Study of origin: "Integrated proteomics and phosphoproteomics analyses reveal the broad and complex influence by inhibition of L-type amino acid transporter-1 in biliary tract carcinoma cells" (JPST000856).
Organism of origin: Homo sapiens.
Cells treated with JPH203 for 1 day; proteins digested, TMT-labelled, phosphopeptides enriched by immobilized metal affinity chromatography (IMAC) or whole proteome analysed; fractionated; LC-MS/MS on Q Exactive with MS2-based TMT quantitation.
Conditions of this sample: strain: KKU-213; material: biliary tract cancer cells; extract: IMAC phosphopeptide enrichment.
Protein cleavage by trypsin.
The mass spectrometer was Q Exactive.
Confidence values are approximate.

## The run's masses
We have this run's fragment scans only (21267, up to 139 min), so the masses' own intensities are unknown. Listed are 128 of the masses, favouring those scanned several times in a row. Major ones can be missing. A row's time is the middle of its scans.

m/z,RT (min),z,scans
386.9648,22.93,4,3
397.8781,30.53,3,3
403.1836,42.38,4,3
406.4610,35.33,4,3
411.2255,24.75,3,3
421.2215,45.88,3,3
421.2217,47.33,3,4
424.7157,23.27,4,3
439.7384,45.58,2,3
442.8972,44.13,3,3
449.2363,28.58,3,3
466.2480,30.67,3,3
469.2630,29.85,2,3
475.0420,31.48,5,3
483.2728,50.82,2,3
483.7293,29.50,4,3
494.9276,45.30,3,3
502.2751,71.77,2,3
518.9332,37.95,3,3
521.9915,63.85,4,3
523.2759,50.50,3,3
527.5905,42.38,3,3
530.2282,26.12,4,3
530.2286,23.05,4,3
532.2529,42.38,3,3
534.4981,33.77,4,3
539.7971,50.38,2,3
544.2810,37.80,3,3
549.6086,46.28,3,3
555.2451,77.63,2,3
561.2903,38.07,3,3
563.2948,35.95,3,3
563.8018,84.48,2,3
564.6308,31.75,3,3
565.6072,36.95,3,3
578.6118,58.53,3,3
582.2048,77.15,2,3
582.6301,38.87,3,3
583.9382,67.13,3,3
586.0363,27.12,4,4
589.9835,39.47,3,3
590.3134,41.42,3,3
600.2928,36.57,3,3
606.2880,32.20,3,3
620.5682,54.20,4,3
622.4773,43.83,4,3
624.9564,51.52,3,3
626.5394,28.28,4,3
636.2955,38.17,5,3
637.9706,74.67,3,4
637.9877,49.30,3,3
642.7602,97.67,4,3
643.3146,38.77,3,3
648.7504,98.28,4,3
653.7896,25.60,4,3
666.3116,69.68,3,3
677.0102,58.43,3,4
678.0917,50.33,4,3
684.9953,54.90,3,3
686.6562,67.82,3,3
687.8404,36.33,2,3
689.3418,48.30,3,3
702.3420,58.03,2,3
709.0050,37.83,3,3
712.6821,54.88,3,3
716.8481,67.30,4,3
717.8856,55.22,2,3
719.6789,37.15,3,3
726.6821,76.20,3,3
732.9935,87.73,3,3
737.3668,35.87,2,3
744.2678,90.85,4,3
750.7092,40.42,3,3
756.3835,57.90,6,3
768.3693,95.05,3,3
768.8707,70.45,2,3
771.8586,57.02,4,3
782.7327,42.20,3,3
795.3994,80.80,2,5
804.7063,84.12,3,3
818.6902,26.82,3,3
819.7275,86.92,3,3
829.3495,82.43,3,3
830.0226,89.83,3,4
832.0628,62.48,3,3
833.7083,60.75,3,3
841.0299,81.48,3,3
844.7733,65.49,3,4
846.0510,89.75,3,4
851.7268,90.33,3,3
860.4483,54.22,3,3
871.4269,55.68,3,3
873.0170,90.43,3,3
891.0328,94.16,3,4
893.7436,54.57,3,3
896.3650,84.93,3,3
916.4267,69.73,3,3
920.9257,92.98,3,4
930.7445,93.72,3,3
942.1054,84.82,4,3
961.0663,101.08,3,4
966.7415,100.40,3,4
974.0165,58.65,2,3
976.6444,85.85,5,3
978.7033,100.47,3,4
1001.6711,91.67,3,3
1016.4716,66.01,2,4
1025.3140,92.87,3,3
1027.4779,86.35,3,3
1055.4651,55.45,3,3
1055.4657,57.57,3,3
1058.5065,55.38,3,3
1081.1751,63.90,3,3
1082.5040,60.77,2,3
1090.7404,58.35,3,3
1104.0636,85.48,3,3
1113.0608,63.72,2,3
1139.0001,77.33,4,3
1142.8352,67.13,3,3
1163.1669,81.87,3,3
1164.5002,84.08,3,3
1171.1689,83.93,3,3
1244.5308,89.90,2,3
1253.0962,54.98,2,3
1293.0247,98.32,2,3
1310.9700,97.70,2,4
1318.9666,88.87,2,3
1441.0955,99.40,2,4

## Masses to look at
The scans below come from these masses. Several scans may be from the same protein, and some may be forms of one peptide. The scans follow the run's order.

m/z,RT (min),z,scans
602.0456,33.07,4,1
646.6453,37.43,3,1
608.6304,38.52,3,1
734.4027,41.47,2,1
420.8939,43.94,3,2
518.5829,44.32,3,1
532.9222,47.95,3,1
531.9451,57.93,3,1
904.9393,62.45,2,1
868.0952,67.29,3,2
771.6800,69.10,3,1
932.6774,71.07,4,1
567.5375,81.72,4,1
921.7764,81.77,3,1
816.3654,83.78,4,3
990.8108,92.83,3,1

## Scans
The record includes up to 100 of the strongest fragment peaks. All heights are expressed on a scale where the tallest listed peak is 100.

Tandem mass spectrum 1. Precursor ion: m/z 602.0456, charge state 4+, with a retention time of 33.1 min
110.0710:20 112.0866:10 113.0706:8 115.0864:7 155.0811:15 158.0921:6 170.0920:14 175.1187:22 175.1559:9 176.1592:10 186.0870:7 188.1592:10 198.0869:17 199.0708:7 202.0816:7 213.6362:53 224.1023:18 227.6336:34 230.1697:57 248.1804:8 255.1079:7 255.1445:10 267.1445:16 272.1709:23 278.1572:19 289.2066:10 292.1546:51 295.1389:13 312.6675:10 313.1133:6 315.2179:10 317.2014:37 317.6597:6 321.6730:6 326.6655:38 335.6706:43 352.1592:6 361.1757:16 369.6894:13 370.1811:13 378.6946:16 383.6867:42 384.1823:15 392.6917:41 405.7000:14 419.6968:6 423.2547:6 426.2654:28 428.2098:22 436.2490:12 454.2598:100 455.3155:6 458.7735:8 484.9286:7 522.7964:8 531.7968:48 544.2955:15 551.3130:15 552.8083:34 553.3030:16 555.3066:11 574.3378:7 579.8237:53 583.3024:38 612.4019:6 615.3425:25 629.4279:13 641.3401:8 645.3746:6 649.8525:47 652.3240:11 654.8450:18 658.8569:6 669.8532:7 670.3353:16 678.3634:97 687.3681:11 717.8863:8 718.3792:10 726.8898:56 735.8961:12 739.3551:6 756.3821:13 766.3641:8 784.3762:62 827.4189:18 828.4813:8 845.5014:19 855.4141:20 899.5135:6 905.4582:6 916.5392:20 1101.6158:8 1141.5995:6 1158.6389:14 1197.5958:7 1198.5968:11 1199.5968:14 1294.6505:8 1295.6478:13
Marked peaks: 175.1187 -> y1; 272.1709 -> y2; 629.4279 -> y3; 315.2179 -> y3^2+; 845.5014 -> y5; 423.2547 -> y5^2+; 916.5392 -> y6; 458.7735 -> y6^2+; 1101.6158 -> y8; 551.3130 -> y8^2+; 1158.6389 -> y9; 579.8237 -> y9^2+; 615.3425 -> y10^2+; 317.2014 -> b1; 454.2598 -> b2; 227.6336 -> b2^2+; 583.3024 -> b3; 292.1546 -> b3^2+; 670.3353 -> b4; 335.6706 -> b4^2+; 784.3762 -> b5; 392.6917 -> b5^2+; 855.4141 -> b6; 428.2098 -> b6^2+; 158.0921 -> y1-NH3; 255.1445 -> y2-NH3; 612.4019 -> y3-NH3; 828.4813 -> y5-NH3; 899.5135 -> y6-NH3; 649.8525 -> y11-H3PO4^2+; 678.3634 -> y12-H3PO4^2+; 726.8898 -> y13-H3PO4^2+; 436.2490 -> b2-H2O; 652.3240 -> b4-H2O; 326.6655 -> b4-H2O^2+; 766.3641 -> b5-H2O; 383.6867 -> b5-H2O^2+; 384.1823 -> b5-NH3^2+; 419.6968 -> b6-NH3^2+; 289.2066 -> a1; 426.2654 -> a2; 555.3066 -> a3; 756.3821 -> a5; 827.4189 -> a6; 155.0811 -> internal-PG; 186.0870 -> internal-NA; 202.0816 -> internal-SN; 455.3155 -> internal-K(tmt)P; 574.3378 -> internal-SEK(tmt); 645.3746 -> internal-ASEK(tmt); 110.0710 -> immonium H; 112.0866 -> immonium R-NH3; 230.1697 -> tag ion
Best candidate: (tmt)-SHESNAPGS(ph)AGGQASEK(tmt)PR (0.99)
Source protein: Mitotic deacetylase-associated SANT domain protein (MIDEAS, Q6PJG2)

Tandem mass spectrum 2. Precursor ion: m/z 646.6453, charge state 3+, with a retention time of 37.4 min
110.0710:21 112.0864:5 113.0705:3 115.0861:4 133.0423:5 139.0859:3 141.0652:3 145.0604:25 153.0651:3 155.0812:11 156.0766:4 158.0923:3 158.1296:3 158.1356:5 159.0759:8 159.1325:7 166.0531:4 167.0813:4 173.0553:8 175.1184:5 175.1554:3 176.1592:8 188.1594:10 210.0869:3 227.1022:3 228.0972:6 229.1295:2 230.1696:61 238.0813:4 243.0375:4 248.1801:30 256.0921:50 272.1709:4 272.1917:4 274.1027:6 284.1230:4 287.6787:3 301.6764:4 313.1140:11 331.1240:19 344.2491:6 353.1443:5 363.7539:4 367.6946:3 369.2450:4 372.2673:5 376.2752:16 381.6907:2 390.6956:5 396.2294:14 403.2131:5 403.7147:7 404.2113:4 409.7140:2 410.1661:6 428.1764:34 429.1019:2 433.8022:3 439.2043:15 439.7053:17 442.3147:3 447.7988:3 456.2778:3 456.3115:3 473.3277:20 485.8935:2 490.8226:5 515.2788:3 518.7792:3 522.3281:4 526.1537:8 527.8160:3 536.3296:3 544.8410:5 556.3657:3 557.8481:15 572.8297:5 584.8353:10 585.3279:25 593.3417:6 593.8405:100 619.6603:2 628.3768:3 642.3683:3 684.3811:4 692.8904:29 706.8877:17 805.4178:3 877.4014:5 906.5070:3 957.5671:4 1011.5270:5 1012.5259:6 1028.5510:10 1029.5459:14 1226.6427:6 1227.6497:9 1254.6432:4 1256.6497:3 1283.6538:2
Marked peaks: 243.0375 -> y2; 429.1019 -> y4; 526.1537 -> y5; 372.2673 -> b2^2+; 456.3115 -> b4^2+; 536.3296 -> b5^2+; 593.8405 -> b6^2+; 642.3683 -> b7^2+; 706.8877 -> b8^2+; 145.0604 -> y2-H3PO4; 274.1027 -> y3-H3PO4; 331.1240 -> y4-H3PO4; 428.1764 -> y5-H3PO4; 363.7539 -> b2-NH3^2+; 447.7988 -> b4-NH3^2+; 527.8160 -> b5-NH3^2+; 584.8353 -> b6-H2O^2+; 585.3279 -> b6-NH3^2+; 284.1230 -> internal-EPG; 112.0864 -> immonium R-NH3; 133.0423 -> immonium C(cam); 230.1696 -> tag ion
Best candidate: (tmt)-K(tmt)RPAC(cam)DPEPGES(ph)G (0.99)
Source protein: E3 ubiquitin-protein ligase RNF113A (RNF113A, O15541)

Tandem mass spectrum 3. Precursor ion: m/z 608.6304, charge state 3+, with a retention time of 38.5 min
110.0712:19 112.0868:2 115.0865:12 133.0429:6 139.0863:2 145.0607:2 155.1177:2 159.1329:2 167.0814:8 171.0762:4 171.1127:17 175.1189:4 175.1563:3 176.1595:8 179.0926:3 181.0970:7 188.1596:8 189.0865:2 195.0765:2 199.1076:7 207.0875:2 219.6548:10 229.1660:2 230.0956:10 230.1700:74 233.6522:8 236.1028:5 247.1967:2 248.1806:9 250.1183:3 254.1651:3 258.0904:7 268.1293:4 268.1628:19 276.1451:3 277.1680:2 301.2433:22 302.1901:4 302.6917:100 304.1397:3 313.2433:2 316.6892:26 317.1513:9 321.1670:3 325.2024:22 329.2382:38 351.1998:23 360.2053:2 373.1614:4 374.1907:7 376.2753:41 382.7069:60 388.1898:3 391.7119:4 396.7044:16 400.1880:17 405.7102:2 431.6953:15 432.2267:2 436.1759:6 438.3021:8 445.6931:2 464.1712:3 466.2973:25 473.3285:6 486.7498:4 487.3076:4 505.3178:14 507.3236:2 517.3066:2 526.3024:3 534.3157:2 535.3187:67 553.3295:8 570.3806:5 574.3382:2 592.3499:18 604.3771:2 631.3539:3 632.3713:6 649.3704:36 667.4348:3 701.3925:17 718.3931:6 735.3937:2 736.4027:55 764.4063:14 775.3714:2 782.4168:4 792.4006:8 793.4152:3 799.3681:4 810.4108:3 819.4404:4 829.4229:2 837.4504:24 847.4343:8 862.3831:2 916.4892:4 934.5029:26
Marked peaks: 376.2753 -> y1; 505.3178 -> y2; 592.3499 -> y3; 649.3704 -> y4; 736.4027 -> y5; 837.4504 -> y6; 934.5029 -> y7; 329.2382 -> b1; 466.2973 -> b2; 233.6522 -> b2^2+; 317.1513 -> b3^2+; 445.6931 -> b5^2+; 487.3076 -> y2-H2O; 574.3382 -> y3-H2O; 718.3931 -> y5-H2O; 819.4404 -> y6-H2O; 916.4892 -> y7-H2O; 535.3187 -> b3-H3PO4; 268.1628 -> b3-H3PO4^2+; 632.3713 -> b4-H3PO4; 316.6892 -> b4-H3PO4^2+; 792.4006 -> b5-H3PO4; 396.7044 -> b5-H3PO4^2+; 301.2433 -> a1; 438.3021 -> a2; 145.0607 -> internal-SG; 171.0762 -> internal-TS-H2O; 171.1127 -> internal-PT-CO; 181.0970 -> internal-PT-H2O; 189.0865 -> internal-TS; 199.1076 -> internal-PT; 230.0956 -> internal-PC(cam)-CO; 258.0904 -> internal-PC(cam); 110.0712 -> immonium H; 133.0429 -> immonium C(cam); 230.1700 -> tag ion
Best candidate: (tmt)-VHS(ph)PC(cam)PTSGSEK(tmt) (0.99)
Source protein: RNA-binding region-containing protein 3 (RNPC3, Q96LT9)

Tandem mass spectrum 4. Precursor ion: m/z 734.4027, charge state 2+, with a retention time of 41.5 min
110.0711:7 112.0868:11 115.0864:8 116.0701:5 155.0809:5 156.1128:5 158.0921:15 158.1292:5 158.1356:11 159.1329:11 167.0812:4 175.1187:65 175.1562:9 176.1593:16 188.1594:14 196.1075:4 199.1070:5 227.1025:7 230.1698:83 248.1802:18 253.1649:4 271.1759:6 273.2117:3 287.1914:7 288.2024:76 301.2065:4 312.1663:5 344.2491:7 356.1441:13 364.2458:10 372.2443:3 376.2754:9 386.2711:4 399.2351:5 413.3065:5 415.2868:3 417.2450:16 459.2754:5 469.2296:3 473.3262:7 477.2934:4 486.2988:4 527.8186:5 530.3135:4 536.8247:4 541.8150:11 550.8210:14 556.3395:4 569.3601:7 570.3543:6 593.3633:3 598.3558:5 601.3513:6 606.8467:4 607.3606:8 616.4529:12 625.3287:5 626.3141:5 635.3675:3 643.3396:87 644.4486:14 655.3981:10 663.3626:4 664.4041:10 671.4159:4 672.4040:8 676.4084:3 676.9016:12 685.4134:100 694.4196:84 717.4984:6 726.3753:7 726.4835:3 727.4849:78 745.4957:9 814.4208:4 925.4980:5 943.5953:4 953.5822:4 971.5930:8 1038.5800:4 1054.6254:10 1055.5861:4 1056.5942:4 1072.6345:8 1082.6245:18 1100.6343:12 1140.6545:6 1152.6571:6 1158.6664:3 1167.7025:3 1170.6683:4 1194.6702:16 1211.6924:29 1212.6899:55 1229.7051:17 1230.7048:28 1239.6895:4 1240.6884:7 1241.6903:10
Marked peaks: 175.1187 -> y1; 288.2024 -> y2; 417.2450 -> y3; 643.3396 -> y5; 287.1914 -> b1; 644.4486 -> b2; 158.0921 -> y1-NH3; 271.1759 -> y2-NH3; 399.2351 -> y3-H2O; 625.3287 -> y5-H2O; 626.3141 -> y5-NH3; 726.3753 -> y6-H3PO4; 727.4849 -> b3-H3PO4; 953.5822 -> b5-H3PO4; 477.2934 -> b5-H3PO4^2+; 1082.6245 -> b6-H3PO4; 541.8150 -> b6-H3PO4^2+; 598.3558 -> b7-H3PO4^2+; 616.4529 -> a2; 685.4134 -> precursor-H3PO4^2+; 199.1070 -> internal-PE-CO; 227.1025 -> internal-PE; 356.1441 -> internal-PEE; 469.2296 -> internal-PEEI; 112.0868 -> immonium R-NH3; 230.1698 -> tag ion
Best candidate: (tmt)-GK(tmt)T(ph)PEEIR (0.99)
Source protein: S-phase kinase-associated protein 1 (SKP1, P63208)

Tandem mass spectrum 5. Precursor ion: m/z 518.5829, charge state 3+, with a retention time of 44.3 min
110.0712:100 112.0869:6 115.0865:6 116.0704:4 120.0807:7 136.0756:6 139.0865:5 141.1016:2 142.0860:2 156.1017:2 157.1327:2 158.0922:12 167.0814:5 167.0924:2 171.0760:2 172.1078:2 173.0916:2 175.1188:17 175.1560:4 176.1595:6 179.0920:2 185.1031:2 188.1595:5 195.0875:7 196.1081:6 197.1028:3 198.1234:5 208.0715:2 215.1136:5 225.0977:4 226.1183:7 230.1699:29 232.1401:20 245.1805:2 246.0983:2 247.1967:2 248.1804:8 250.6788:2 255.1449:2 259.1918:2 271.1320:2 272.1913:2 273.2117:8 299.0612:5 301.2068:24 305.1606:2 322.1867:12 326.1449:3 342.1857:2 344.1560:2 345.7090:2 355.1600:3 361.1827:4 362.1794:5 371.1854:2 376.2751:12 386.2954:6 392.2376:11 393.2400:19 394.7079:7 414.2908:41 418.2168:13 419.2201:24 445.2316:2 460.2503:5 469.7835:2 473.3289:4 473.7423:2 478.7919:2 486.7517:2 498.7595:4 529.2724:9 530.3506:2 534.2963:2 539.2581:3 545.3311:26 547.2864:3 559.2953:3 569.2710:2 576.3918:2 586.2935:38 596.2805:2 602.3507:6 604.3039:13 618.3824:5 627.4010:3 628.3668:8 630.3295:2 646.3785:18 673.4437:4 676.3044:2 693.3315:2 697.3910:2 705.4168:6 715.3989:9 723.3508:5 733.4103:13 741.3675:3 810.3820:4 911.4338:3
Marked peaks: 175.1188 -> y1; 232.1401 -> y2; 361.1827 -> y3; 460.2503 -> y4; 301.2068 -> b1; 414.2908 -> b2; 545.3311 -> b3; 646.3785 -> b4; 733.4103 -> b5; 158.0922 -> y1-NH3; 215.1136 -> y2-NH3; 344.1560 -> y3-NH3; 529.2724 -> y5-H3PO4; 586.2935 -> y6-H3PO4; 723.3508 -> y7-H3PO4; 362.1794 -> y7-H3PO4^2+; 810.3820 -> y8-H3PO4; 911.4338 -> y9-H3PO4; 628.3668 -> b4-H2O; 715.3989 -> b5-H2O; 498.7595 -> b8-H3PO4^2+; 273.2117 -> a1; 386.2954 -> a2; 618.3824 -> a4; 705.4168 -> a5; 167.0924 -> internal-HG-CO; 195.0875 -> internal-HG; 197.1028 -> internal-SH-CO; 225.0977 -> internal-SH; 326.1449 -> internal-TSH; 110.0712 -> immonium H; 112.0869 -> immonium R-NH3; 230.1699 -> tag ion
Best candidate: (tmt)-ALMTSHGS(ph)VEGR (0.95)
Source protein: Protein ECT2 (ECT2, Q9H8V3)

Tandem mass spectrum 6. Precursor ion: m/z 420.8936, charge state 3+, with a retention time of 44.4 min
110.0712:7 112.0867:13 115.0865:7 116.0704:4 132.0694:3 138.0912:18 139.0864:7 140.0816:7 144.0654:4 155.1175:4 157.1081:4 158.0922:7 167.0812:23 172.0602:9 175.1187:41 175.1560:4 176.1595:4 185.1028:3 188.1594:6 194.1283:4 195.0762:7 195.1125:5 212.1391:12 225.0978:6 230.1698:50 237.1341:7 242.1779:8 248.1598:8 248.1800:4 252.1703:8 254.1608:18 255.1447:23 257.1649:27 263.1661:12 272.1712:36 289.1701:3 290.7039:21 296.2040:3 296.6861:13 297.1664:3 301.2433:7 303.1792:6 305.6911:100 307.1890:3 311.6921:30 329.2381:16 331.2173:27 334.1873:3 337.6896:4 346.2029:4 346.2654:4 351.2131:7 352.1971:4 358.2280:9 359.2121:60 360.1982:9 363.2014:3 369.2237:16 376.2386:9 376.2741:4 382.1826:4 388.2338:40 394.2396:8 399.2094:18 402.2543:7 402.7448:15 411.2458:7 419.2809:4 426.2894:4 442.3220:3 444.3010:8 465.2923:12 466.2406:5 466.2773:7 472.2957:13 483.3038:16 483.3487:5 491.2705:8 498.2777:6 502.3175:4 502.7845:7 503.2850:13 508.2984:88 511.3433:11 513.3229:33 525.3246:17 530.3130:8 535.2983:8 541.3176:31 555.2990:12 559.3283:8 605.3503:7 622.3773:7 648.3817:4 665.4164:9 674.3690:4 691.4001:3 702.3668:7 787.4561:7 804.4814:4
Marked peaks: 175.1187 -> y1; 272.1712 -> y2; 525.3246 -> y4; 263.1661 -> y4^2+; 622.3773 -> y5; 311.6921 -> y5^2+; 359.2121 -> b1; 472.2957 -> b2; 157.1081 -> y1-H2O; 158.0922 -> y1-NH3; 254.1608 -> y2-H2O; 255.1447 -> y2-NH3; 411.2458 -> y3-NH3; 508.2984 -> y4-NH3; 605.3503 -> y5-NH3; 303.1792 -> y5-NH3^2+; 691.4001 -> y6-H3PO4; 346.2029 -> y6-H3PO4^2+; 804.4814 -> y7-H3PO4; 402.7448 -> y7-H3PO4^2+; 541.3176 -> b3-H3PO4; 331.2173 -> a1; 444.3010 -> a2; 388.2338 -> precursor-H3PO4^3+; 351.2131 -> internal-PPR; 112.0867 -> immonium R-NH3; 230.1698 -> tag ion
Best candidate: (tmt)-ELS(ph)PPRPR (0.99)
Source protein: Dual specificity protein phosphatase 9 (DUSP9, Q99956)

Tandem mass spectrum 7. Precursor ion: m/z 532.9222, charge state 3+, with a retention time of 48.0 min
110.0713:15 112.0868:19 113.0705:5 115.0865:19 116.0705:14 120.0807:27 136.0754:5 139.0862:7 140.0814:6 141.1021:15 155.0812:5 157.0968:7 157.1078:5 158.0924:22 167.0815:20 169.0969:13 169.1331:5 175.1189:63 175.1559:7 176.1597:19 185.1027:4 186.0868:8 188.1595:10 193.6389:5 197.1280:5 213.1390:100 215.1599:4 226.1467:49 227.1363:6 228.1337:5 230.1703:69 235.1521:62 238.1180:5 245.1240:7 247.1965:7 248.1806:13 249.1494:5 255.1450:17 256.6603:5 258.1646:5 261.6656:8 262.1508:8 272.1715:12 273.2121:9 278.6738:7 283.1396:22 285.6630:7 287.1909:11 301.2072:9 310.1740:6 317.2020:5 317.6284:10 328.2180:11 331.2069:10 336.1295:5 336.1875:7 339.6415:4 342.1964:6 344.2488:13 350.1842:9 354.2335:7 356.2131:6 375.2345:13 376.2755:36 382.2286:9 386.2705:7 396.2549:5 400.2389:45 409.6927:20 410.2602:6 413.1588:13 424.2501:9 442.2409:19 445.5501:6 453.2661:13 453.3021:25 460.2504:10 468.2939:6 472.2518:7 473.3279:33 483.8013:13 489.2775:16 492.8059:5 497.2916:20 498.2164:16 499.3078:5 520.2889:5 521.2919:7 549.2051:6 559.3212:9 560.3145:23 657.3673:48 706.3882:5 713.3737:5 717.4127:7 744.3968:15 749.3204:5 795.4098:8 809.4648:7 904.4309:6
Marked peaks: 175.1189 -> y1; 262.1508 -> y2; 375.2345 -> y3; 489.2775 -> y4; 560.3145 -> y5; 657.3673 -> y6; 744.3968 -> y7; 904.4309 -> y8; 498.2164 -> b2; 157.1078 -> y1-H2O; 158.0924 -> y1-NH3; 245.1240 -> y2-NH3; 472.2518 -> y4-NH3; 400.2389 -> b2-H3PO4; 497.2916 -> b3-H3PO4; 283.1396 -> internal-PAN; 112.0868 -> immonium R-NH3; 230.1703 -> tag ion
Best candidate: (tmt)-TS(ph)PPC(cam)SPANLSR at M+1 (0.90); or (tmt)-T(ph)SPPC(cam)SPANLSR at M+1 (0.10)
Source protein: Choline-phosphate cytidylyltransferase A (PCYT1A, P49585)

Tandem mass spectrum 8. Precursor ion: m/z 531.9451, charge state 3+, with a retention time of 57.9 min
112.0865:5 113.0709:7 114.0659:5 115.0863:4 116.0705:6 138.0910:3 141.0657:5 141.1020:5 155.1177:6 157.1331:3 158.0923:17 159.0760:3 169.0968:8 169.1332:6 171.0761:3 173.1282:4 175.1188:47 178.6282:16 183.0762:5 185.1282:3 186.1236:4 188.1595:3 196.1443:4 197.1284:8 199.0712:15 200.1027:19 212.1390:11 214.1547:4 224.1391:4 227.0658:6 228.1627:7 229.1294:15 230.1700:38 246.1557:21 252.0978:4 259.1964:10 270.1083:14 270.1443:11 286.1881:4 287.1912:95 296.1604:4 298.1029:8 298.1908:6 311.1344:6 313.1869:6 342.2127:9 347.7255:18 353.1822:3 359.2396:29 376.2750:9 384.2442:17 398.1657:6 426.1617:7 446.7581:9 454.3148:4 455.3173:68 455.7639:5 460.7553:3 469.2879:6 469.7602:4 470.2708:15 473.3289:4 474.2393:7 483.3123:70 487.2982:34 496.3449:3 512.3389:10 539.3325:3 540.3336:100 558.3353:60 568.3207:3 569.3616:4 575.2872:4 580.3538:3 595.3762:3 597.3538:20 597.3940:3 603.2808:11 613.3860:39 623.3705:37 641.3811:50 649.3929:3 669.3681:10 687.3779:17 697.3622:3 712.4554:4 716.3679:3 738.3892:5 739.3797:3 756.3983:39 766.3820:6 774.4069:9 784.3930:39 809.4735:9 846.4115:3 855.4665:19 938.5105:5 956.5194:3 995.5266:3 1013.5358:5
Marked peaks: 175.1188 -> y1; 246.1557 -> y2; 359.2396 -> y3; 487.2982 -> y4; 558.3353 -> y5; 687.3779 -> y6; 287.1912 -> b1; 384.2442 -> b2; 483.3123 -> b3; 540.3336 -> b4; 641.3811 -> b5; 158.0923 -> y1-NH3; 229.1294 -> y2-NH3; 342.2127 -> y3-NH3; 469.2879 -> y4-H2O; 470.2708 -> y4-NH3; 669.3681 -> y6-H2O; 756.3983 -> y7-H3PO4; 855.4665 -> y8-H3PO4; 956.5194 -> y9-H3PO4; 1013.5358 -> y10-H3PO4; 623.3705 -> b5-H2O; 809.4735 -> b7-H3PO4; 938.5105 -> b8-H3PO4; 259.1964 -> a1; 455.3173 -> a3; 512.3389 -> a4; 613.3860 -> a5; 141.0657 -> internal-GT-H2O; 157.1331 -> internal-LA-CO; 159.0760 -> internal-GT; 169.1332 -> internal-PV-CO; 185.1282 -> internal-LA; 197.1284 -> internal-PV; 200.1027 -> internal-AQ; 313.1869 -> internal-AQL; 112.0865 -> immonium R-NH3; 230.1700 -> tag ion
Best candidate: (tmt)-GPVGTVS(ph)EAQLAR (0.99)
Source protein: Myoferlin (MYOF, Q9NZM1)

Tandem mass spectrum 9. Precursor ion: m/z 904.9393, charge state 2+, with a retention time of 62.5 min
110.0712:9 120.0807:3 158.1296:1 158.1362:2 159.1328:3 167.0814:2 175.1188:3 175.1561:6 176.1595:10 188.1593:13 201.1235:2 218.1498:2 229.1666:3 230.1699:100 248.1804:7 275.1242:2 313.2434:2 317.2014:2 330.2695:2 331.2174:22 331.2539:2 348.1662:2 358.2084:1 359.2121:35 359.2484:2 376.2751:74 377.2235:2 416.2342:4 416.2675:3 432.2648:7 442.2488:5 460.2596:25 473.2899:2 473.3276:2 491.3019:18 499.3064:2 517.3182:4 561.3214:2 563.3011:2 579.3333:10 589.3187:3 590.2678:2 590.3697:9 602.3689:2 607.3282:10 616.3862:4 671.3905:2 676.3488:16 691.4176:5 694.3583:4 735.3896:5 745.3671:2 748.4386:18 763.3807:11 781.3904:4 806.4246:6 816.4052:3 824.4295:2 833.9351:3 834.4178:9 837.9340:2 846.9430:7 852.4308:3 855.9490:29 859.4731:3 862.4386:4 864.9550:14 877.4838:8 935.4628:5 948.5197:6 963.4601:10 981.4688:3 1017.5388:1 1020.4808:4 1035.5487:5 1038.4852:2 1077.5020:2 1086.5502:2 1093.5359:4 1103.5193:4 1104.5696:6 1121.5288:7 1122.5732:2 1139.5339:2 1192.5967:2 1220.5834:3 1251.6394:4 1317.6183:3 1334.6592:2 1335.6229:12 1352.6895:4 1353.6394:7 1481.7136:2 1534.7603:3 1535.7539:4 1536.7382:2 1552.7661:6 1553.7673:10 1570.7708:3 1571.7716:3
Marked peaks: 376.2751 -> y1; 491.3019 -> y2; 590.3697 -> y3; 691.4176 -> y4; 748.4386 -> y5; 877.4838 -> y6; 948.5197 -> y7; 359.2121 -> b1; 460.2596 -> b2; 607.3282 -> b3; 694.3583 -> b4; 359.2484 -> y1-NH3; 473.2899 -> y2-H2O; 859.4731 -> y6-H2O; 1017.5388 -> y8-H3PO4; 1104.5696 -> y9-H3PO4; 1251.6394 -> y10-H3PO4; 1352.6895 -> y11-H3PO4; 442.2488 -> b2-H2O; 589.3187 -> b3-H2O; 676.3488 -> b4-H2O; 763.3807 -> b5-H3PO4; 834.4178 -> b6-H3PO4; 963.4601 -> b7-H3PO4; 1020.4808 -> b8-H3PO4; 1121.5288 -> b9-H3PO4; 1335.6229 -> b11-H3PO4; 331.2174 -> a1; 432.2648 -> a2; 579.3333 -> a3; 855.9490 -> precursor-H3PO4^2+; 201.1235 -> internal-TV; 120.0807 -> immonium F; 230.1699 -> tag ion
Best candidate: (tmt)-ETFSS(ph)AEGTVDK(tmt) (0.65); or (tmt)-ETFS(ph)SAEGTVDK(tmt) (0.35)
Source protein: Transcriptional regulator ATRX (ATRX, P46100)

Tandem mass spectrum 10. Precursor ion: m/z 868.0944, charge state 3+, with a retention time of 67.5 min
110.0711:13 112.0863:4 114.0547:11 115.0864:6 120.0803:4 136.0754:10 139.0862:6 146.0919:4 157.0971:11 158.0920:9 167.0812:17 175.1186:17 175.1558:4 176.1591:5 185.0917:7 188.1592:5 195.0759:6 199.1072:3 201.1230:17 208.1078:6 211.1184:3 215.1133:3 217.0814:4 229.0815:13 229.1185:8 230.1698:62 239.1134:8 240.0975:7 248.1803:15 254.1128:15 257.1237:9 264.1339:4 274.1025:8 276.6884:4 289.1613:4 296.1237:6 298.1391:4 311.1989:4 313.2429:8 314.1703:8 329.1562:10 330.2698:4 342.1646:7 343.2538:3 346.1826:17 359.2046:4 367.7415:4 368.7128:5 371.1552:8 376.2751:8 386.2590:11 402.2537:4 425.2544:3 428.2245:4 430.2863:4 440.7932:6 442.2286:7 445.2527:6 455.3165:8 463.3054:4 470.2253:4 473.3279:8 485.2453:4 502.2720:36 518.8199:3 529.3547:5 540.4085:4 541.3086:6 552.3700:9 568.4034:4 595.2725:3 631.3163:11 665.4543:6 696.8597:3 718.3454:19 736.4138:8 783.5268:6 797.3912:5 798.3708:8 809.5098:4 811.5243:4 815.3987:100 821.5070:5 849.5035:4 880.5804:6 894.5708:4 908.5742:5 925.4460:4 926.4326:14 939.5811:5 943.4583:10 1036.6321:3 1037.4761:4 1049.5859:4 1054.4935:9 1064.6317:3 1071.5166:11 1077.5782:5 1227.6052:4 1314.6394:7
Marked peaks: 175.1186 -> y1; 289.1613 -> y3; 346.1826 -> y4; 445.2527 -> y5; 502.2720 -> y6; 631.3163 -> y7; 718.3454 -> y8; 815.3987 -> y9; 943.4583 -> y10; 1071.5166 -> y11; 1227.6052 -> y13; 1314.6394 -> y14; 114.0547 -> b1; 229.0815 -> b2; 342.1646 -> b3; 158.0920 -> y1-NH3; 215.1133 -> y2-NH3; 329.1562 -> y4-NH3; 428.2245 -> y5-NH3; 485.2453 -> y6-NH3; 797.3912 -> y9-H2O; 798.3708 -> y9-NH3; 925.4460 -> y10-H2O; 926.4326 -> y10-NH3; 1054.4935 -> y11-NH3; 1077.5782 -> b8-H3PO4; 314.1703 -> a3; 157.0971 -> internal-GV; 167.0812 -> internal-PS-H2O; 185.0917 -> internal-PS; 201.1230 -> internal-LS; 217.0814 -> internal-SE; 229.1185 -> internal-DL; 257.1237 -> internal-QQ; 274.1025 -> internal-SEG; 371.1552 -> internal-PSEG; 455.3165 -> internal-PK(tmt); 470.2253 -> internal-PSEGV; 552.3700 -> internal-PPK(tmt); 568.4034 -> internal-PK(tmt)L; 665.4543 -> internal-PPK(tmt)L; 809.5098 -> internal-PPK(tmt)LSG; 811.5243 -> internal-PK(tmt)LSGV; 112.0863 -> immonium R-NH3; 230.1698 -> tag ion
Best candidate: (ac)-ADLDS(ph)PPK(tmt)LSGVQQPSEGVGGGR (0.95)
Source protein: Conserved oligomeric Golgi complex subunit 4 (COG4, Q9H9E3)

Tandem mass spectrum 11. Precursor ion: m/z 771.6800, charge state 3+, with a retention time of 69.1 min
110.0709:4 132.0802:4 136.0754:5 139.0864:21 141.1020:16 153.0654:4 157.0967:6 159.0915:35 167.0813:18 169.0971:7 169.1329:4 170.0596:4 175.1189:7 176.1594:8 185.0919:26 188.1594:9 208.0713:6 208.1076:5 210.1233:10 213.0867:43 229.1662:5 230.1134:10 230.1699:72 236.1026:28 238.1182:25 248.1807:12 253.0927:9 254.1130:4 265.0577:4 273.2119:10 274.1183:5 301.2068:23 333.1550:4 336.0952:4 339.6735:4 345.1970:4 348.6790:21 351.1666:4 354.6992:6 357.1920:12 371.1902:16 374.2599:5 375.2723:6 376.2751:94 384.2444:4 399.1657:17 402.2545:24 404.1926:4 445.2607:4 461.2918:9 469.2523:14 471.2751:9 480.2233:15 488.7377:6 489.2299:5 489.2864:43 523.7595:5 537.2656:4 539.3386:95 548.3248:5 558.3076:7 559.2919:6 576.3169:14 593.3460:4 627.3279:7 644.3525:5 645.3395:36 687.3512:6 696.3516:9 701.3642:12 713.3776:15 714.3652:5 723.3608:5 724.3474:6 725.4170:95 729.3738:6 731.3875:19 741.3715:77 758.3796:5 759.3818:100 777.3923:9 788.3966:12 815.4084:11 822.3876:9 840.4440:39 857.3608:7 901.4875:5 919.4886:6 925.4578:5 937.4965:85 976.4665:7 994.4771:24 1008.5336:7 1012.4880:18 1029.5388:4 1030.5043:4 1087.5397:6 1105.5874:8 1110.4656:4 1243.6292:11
Marked peaks: 376.2751 -> y1; 539.3386 -> y2; 725.4170 -> y3; 840.4440 -> y4; 937.4965 -> y5; 469.2523 -> y5^2+; 1008.5336 -> y6; 1105.5874 -> y7; 301.2068 -> b1; 402.2545 -> b2; 489.2864 -> b3; 576.3169 -> b4; 857.3608 -> b6; 354.6992 -> y3-NH3^2+; 919.4886 -> y5-H2O; 384.2444 -> b2-H2O; 471.2751 -> b3-H2O; 558.3076 -> b4-H2O; 645.3395 -> b5-H3PO4; 759.3818 -> b6-H3PO4; 1110.4656 -> b9-H3PO4; 273.2119 -> a1; 374.2599 -> a2; 461.2918 -> a3; 548.3248 -> a4; 141.1020 -> internal-PA-CO; 157.0967 -> internal-PS-CO; 167.0813 -> internal-PS-H2O; 169.0971 -> internal-PA; 185.0919 -> internal-PS; 213.0867 -> internal-PD; 265.0577 -> internal-S(ph)P; 336.0952 -> internal-S(ph)PA; 399.1657 -> internal-PDW; 136.0754 -> immonium Y; 159.0915 -> immonium W; 230.1699 -> tag ion
Best candidate: (tmt)-ATSSS(ph)NPSS(ph)PAPDWYK(tmt) (0.60); or (tmt)-ATSSS(ph)NPS(ph)SPAPDWYK(tmt) (0.25); or (tmt)-ATSSSNPS(ph)S(ph)PAPDWYK(tmt) (0.10)
Source protein: Transcriptional regulator ATRX (ATRX, P46100)

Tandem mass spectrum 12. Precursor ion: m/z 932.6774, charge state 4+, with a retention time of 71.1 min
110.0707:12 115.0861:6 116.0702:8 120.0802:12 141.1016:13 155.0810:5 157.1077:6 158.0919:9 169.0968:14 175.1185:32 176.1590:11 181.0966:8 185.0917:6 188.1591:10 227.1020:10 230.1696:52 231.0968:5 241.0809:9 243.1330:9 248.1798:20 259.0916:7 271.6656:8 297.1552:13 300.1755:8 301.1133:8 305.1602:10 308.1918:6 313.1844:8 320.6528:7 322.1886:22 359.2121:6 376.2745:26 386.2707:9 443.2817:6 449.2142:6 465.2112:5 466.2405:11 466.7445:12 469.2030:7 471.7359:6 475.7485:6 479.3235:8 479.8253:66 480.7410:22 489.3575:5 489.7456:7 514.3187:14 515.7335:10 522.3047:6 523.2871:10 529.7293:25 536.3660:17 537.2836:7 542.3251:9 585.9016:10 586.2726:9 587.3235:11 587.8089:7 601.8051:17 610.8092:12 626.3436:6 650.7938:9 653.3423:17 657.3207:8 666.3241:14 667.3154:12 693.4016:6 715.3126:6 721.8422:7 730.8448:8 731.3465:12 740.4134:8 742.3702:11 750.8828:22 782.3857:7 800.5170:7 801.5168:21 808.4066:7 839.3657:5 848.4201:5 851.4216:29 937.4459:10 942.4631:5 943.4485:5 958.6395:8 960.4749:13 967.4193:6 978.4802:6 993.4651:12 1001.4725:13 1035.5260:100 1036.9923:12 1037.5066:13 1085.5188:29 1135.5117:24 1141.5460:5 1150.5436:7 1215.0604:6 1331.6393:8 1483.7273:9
Marked peaks: 175.1185 -> y1; 322.1886 -> y2; 522.3047 -> y4; 653.3423 -> y5; 782.3857 -> y6; 1035.5260 -> y9; 1150.5436 -> y10; 750.8828 -> y13^2+; 851.4216 -> y15^2+; 937.4459 -> y17^2+; 1001.4725 -> y18^2+; 1036.9923 -> y19^2+; 1085.5188 -> y20^2+; 386.2707 -> b1; 320.6528 -> b3^2+; 465.2112 -> b6^2+; 529.7293 -> b7^2+; 586.2726 -> b8^2+; 650.7938 -> b9^2+; 715.3126 -> b10^2+; 157.1077 -> y1-H2O; 158.0919 -> y1-NH3; 305.1602 -> y2-NH3; 1483.7273 -> y13-NH3; 742.3702 -> y13-NH3^2+; 542.3251 -> b3-H3PO4; 271.6656 -> b3-H3PO4^2+; 960.4749 -> b7-H3PO4; 480.7410 -> b7-H3PO4^2+; 537.2836 -> b8-H3PO4^2+; 601.8051 -> b9-H3PO4^2+; 1331.6393 -> b10-H3PO4; 666.3241 -> b10-H3PO4^2+; 730.8448 -> b11-H3PO4^2+; 141.1016 -> internal-PA-CO; 155.0810 -> internal-PG; 169.0968 -> internal-PA; 227.1020 -> internal-EP; 231.0968 -> internal-EE-CO; 241.0809 -> internal-EE-H2O; 243.1330 -> internal-EL; 259.0916 -> internal-EE; 297.1552 -> internal-PAQ; 301.1133 -> internal-QGD; 466.2405 -> internal-PPRD; 469.2030 -> internal-PAQGD; 120.0802 -> immonium F; 230.1696 -> tag ion; 731.3465 -> b11-H3PO4^2+ iso1
Best candidate: (tmt)-RSS(ph)TMGELEEEPAQGDSNPPRDPGVEMTVFR (0.60); or (tmt)-RS(ph)STMGELEEEPAQGDSNPPRDPGVEMTVFR (0.35)
Source protein: Pecanex-like protein 3 (PCNX3, Q9H6A9)

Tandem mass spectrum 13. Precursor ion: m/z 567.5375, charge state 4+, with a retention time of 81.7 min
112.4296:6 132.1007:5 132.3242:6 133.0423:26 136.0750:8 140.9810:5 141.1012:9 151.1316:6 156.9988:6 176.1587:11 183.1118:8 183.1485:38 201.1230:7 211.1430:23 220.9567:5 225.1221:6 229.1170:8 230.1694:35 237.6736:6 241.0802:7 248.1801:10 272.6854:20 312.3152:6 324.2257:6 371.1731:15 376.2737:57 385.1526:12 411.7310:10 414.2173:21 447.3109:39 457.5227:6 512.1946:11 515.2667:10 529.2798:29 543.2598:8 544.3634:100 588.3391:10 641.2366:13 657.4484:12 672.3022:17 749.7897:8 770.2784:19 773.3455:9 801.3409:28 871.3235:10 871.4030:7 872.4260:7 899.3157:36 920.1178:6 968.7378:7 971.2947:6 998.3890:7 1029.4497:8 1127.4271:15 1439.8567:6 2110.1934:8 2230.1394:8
Marked peaks: 376.2737 -> y1; 447.3109 -> y2; 544.3634 -> y3; 272.6854 -> y3^2+; 657.4484 -> y4; 512.1946 -> b2; 641.2366 -> b3; 770.2784 -> b4; 899.3157 -> b5; 998.3890 -> b6; 1127.4271 -> b7; 414.2173 -> b2-H3PO4; 543.2598 -> b3-H3PO4; 672.3022 -> b4-H3PO4; 801.3409 -> b5-H3PO4; 1029.4497 -> b7-H3PO4; 871.3235 -> a5; 183.1485 -> internal-PI-CO; 201.1230 -> internal-EV-CO; 211.1430 -> internal-PI; 229.1170 -> internal-EV; 324.2257 -> internal-PIL; 371.1731 -> internal-LC(cam)P; 133.0423 -> immonium C(cam); 230.1694 -> tag ion
Best candidate: (tmt)-S(ph)DEEEVELC(cam)PILPAK(tmt) (0.99)
Source protein: Nucleoplasmin-3 (NPM3, O75607)

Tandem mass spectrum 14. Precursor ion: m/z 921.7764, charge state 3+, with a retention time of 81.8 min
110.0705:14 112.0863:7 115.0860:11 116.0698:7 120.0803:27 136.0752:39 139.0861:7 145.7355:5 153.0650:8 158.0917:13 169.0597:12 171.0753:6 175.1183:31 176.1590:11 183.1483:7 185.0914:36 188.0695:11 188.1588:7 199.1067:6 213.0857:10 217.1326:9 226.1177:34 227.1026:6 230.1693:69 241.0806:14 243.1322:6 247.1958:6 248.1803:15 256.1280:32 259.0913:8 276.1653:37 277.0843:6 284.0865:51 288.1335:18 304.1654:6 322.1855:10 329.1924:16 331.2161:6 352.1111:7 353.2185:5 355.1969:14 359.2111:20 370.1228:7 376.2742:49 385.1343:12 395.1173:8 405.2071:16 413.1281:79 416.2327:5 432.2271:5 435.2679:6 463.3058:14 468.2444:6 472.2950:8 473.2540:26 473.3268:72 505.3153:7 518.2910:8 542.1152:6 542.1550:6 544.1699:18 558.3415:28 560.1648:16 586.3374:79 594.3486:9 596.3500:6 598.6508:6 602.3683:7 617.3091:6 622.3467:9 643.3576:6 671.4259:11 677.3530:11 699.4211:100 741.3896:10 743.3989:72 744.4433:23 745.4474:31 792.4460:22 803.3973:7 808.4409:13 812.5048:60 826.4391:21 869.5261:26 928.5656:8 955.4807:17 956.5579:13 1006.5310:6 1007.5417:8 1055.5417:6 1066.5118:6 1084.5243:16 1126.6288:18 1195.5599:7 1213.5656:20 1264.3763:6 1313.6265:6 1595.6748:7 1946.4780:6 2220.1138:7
Marked peaks: 175.1183 -> y1; 276.1653 -> y2; 405.2071 -> y3; 518.2910 -> y4; 743.3989 -> y6; 359.2111 -> b1; 473.2540 -> b2; 586.3374 -> b3; 699.4211 -> b4; 812.5048 -> b5; 869.5261 -> b6; 956.5579 -> b7; 158.0917 -> y1-NH3; 826.4391 -> y7-CH4SO; 955.4807 -> y8-CH4SO; 1084.5243 -> y9-CH4SO; 1213.5656 -> y10-CH4SO; 1126.6288 -> b9-H2O; 331.2161 -> a1; 558.3415 -> a3; 671.4259 -> a4; 928.5656 -> a7; 468.2444 -> internal-PQIE; 112.0863 -> immonium R-NH3; 136.0752 -> immonium Y; 230.1693 -> tag ion
Best candidate: (tmt)-ENLLIGSTSY(ph)VEEEM(ox)PQIETR (0.60); or (tmt)-ENLLIGST(ph)SYVEEEM(ox)PQIETR (0.15); or (tmt)-ENLLIGSTS(ph)YVEEEM(ox)PQIETR (0.15)
Source protein: Protein ECT2 (ECT2, Q9H8V3)

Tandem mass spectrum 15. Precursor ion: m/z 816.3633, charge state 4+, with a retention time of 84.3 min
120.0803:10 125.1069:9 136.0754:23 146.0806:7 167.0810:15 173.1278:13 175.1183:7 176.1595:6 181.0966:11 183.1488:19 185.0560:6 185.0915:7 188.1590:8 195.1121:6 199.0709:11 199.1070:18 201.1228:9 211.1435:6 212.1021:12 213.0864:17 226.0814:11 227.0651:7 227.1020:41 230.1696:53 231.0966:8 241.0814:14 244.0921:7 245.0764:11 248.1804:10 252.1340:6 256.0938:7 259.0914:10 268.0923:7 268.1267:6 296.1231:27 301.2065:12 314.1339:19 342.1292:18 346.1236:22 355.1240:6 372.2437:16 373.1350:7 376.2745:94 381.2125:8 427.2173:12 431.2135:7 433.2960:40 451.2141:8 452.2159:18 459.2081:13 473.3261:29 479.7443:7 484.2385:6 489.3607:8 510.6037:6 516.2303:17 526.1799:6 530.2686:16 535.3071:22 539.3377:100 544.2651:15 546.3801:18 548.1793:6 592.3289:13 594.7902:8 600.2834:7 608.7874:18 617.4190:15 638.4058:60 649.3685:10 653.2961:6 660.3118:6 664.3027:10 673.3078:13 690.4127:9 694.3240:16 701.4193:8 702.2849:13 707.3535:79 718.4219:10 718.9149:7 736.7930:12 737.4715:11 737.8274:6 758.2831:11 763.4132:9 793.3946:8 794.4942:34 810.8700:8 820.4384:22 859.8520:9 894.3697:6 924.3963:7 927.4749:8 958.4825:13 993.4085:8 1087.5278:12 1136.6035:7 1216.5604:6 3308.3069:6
Marked peaks: 376.2745 -> y1; 539.3377 -> y2; 638.4058 -> y3; 737.4715 -> y4; 794.4942 -> y5; 301.2065 -> b1; 372.2437 -> b2; 535.3071 -> b3; 592.3289 -> b4; 707.3535 -> b5; 820.4384 -> b6; 296.1231 -> internal-PES-H2O; 314.1339 -> internal-PES; 355.1240 -> internal-EEN-H2O; 373.1350 -> internal-EEN; 427.2173 -> internal-PESL; 484.2385 -> internal-PESLG; 136.0754 -> immonium Y; 230.1696 -> tag ion
Best candidate: (tmt)-AAYGDLS(ph)S(ph)EEEEENEPESLGVVYK(tmt) (0.65); or (tmt)-AAYGDLS(ph)SEEEEENEPES(ph)LGVVYK(tmt) (0.10); or (tmt)-AAYGDLSS(ph)EEEEENEPES(ph)LGVVYK(tmt) (0.10)
Source protein: E3 ubiquitin-protein ligase RNF113A (RNF113A, O15541)

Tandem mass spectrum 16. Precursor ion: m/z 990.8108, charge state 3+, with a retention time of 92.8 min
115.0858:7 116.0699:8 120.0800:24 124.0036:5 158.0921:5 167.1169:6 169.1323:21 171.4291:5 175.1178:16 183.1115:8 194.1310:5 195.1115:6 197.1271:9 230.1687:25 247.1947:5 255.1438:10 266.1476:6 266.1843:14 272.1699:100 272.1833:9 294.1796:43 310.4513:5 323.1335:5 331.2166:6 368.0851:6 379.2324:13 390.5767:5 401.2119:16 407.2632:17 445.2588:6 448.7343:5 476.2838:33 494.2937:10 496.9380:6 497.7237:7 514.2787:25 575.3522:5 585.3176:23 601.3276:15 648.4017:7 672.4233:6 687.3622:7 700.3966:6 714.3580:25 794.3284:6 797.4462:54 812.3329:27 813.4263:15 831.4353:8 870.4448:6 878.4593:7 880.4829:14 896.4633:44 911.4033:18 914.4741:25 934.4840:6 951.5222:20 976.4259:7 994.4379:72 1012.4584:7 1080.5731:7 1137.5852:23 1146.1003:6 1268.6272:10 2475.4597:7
Marked peaks: 175.1178 -> y1; 272.1699 -> y2; 401.2119 -> y3; 601.3276 -> y5; 700.3966 -> y6; 797.4462 -> y7; 331.2166 -> b1; 445.2588 -> b2; 812.3329 -> b5; 911.4033 -> b6; 1012.4584 -> b7; 158.0921 -> y1-NH3; 255.1438 -> y2-NH3; 880.4829 -> y8-H3PO4; 951.5222 -> y9-H3PO4; 1080.5731 -> y10-H3PO4; 1137.5852 -> y11-H3PO4; 1268.6272 -> y12-H3PO4; 514.2787 -> b3-H3PO4; 585.3176 -> b4-H3PO4; 714.3580 -> b5-H3PO4; 794.3284 -> b5-H2O; 813.4263 -> b6-H3PO4; 914.4741 -> b7-H3PO4; 994.4379 -> b7-H2O; 167.1169 -> internal-PP-CO; 169.1323 -> internal-PV-CO; 195.1115 -> internal-PP; 197.1271 -> internal-PV; 294.1796 -> internal-PPV; 368.0851 -> internal-S(ph)AE; 407.2632 -> internal-PPVL; 494.2937 -> internal-PPVLS; 230.1687 -> tag ion
Best candidate: (tmt)-TNS(ph)AEVTPPVLSVMGEAT(ph)PVSIEPR (0.99)
Source protein: Mitotic deacetylase-associated SANT domain protein (MIDEAS, Q6PJG2)

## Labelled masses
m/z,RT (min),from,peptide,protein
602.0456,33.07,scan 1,(tmt)-SHESNAPGS(ph)AGGQASEK(tmt)PR,MIDEAS
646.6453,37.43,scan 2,(tmt)-K(tmt)RPAC(cam)DPEPGES(ph)G,RNF113A
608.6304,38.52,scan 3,(tmt)-VHS(ph)PC(cam)PTSGSEK(tmt),RNPC3
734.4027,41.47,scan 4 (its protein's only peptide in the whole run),(tmt)-GK(tmt)T(ph)PEEIR,SKP1 (rests on one peptide)
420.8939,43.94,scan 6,(tmt)-ELS(ph)PPRPR,DUSP9
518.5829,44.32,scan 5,(tmt)-ALMTSHGS(ph)VEGR,ECT2
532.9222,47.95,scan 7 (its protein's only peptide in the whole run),(tmt)-TS(ph)PPC(cam)SPANLSR at M+1 (site uncertain),PCYT1A (rests on one peptide)
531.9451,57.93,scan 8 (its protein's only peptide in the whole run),(tmt)-GPVGTVS(ph)EAQLAR,MYOF (rests on one peptide)
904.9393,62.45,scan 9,(tmt)-ETFSS(ph)AEGTVDK(tmt) (site uncertain),ATRX
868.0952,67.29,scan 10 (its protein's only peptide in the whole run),(ac)-ADLDS(ph)PPK(tmt)LSGVQQPSEGVGGGR,COG4 (rests on one peptide)
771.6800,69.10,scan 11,(tmt)-ATSSS(ph)NPSS(ph)PAPDWYK(tmt) (site uncertain),ATRX
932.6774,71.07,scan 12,(tmt)-RSS(ph)TMGELEEEPAQGDSNPPRDPGVEMTVFR (site uncertain),PCNX3
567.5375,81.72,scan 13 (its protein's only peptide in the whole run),(tmt)-S(ph)DEEEVELC(cam)PILPAK(tmt),NPM3 (rests on one peptide)
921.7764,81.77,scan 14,(tmt)-ENLLIGSTSY(ph)VEEEM(ox)PQIETR (site uncertain),ECT2
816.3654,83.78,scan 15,(tmt)-AAYGDLS(ph)S(ph)EEEEENEPESLGVVYK(tmt) (site uncertain),RNF113A
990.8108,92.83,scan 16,(tmt)-TNS(ph)AEVTPPVLSVMGEAT(ph)PVSIEPR,MIDEAS

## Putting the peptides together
- Scans 1 and 16: 2 peptides of Mitotic deacetylase-associated SANT domain protein (MIDEAS, Q6PJG2). These scans cover residues 698-722 and 988-1006 of its 1045 residues.
- Scans 2 and 15: 2 peptides of E3 ubiquitin-protein ligase RNF113A (RNF113A, O15541). These scans cover residues 32-44 and 78-101 of its 343 residues.
- Scans 5 and 14: 2 peptides of Protein ECT2 (ECT2, Q9H8V3). These scans cover residues 32-52 and 854-865 of its 914 residues.
- Scans 9 and 11: 2 peptides of Transcriptional regulator ATRX (ATRX, P46100). These scans cover residues 886-897 and 1988-2003 of its 2492 residues.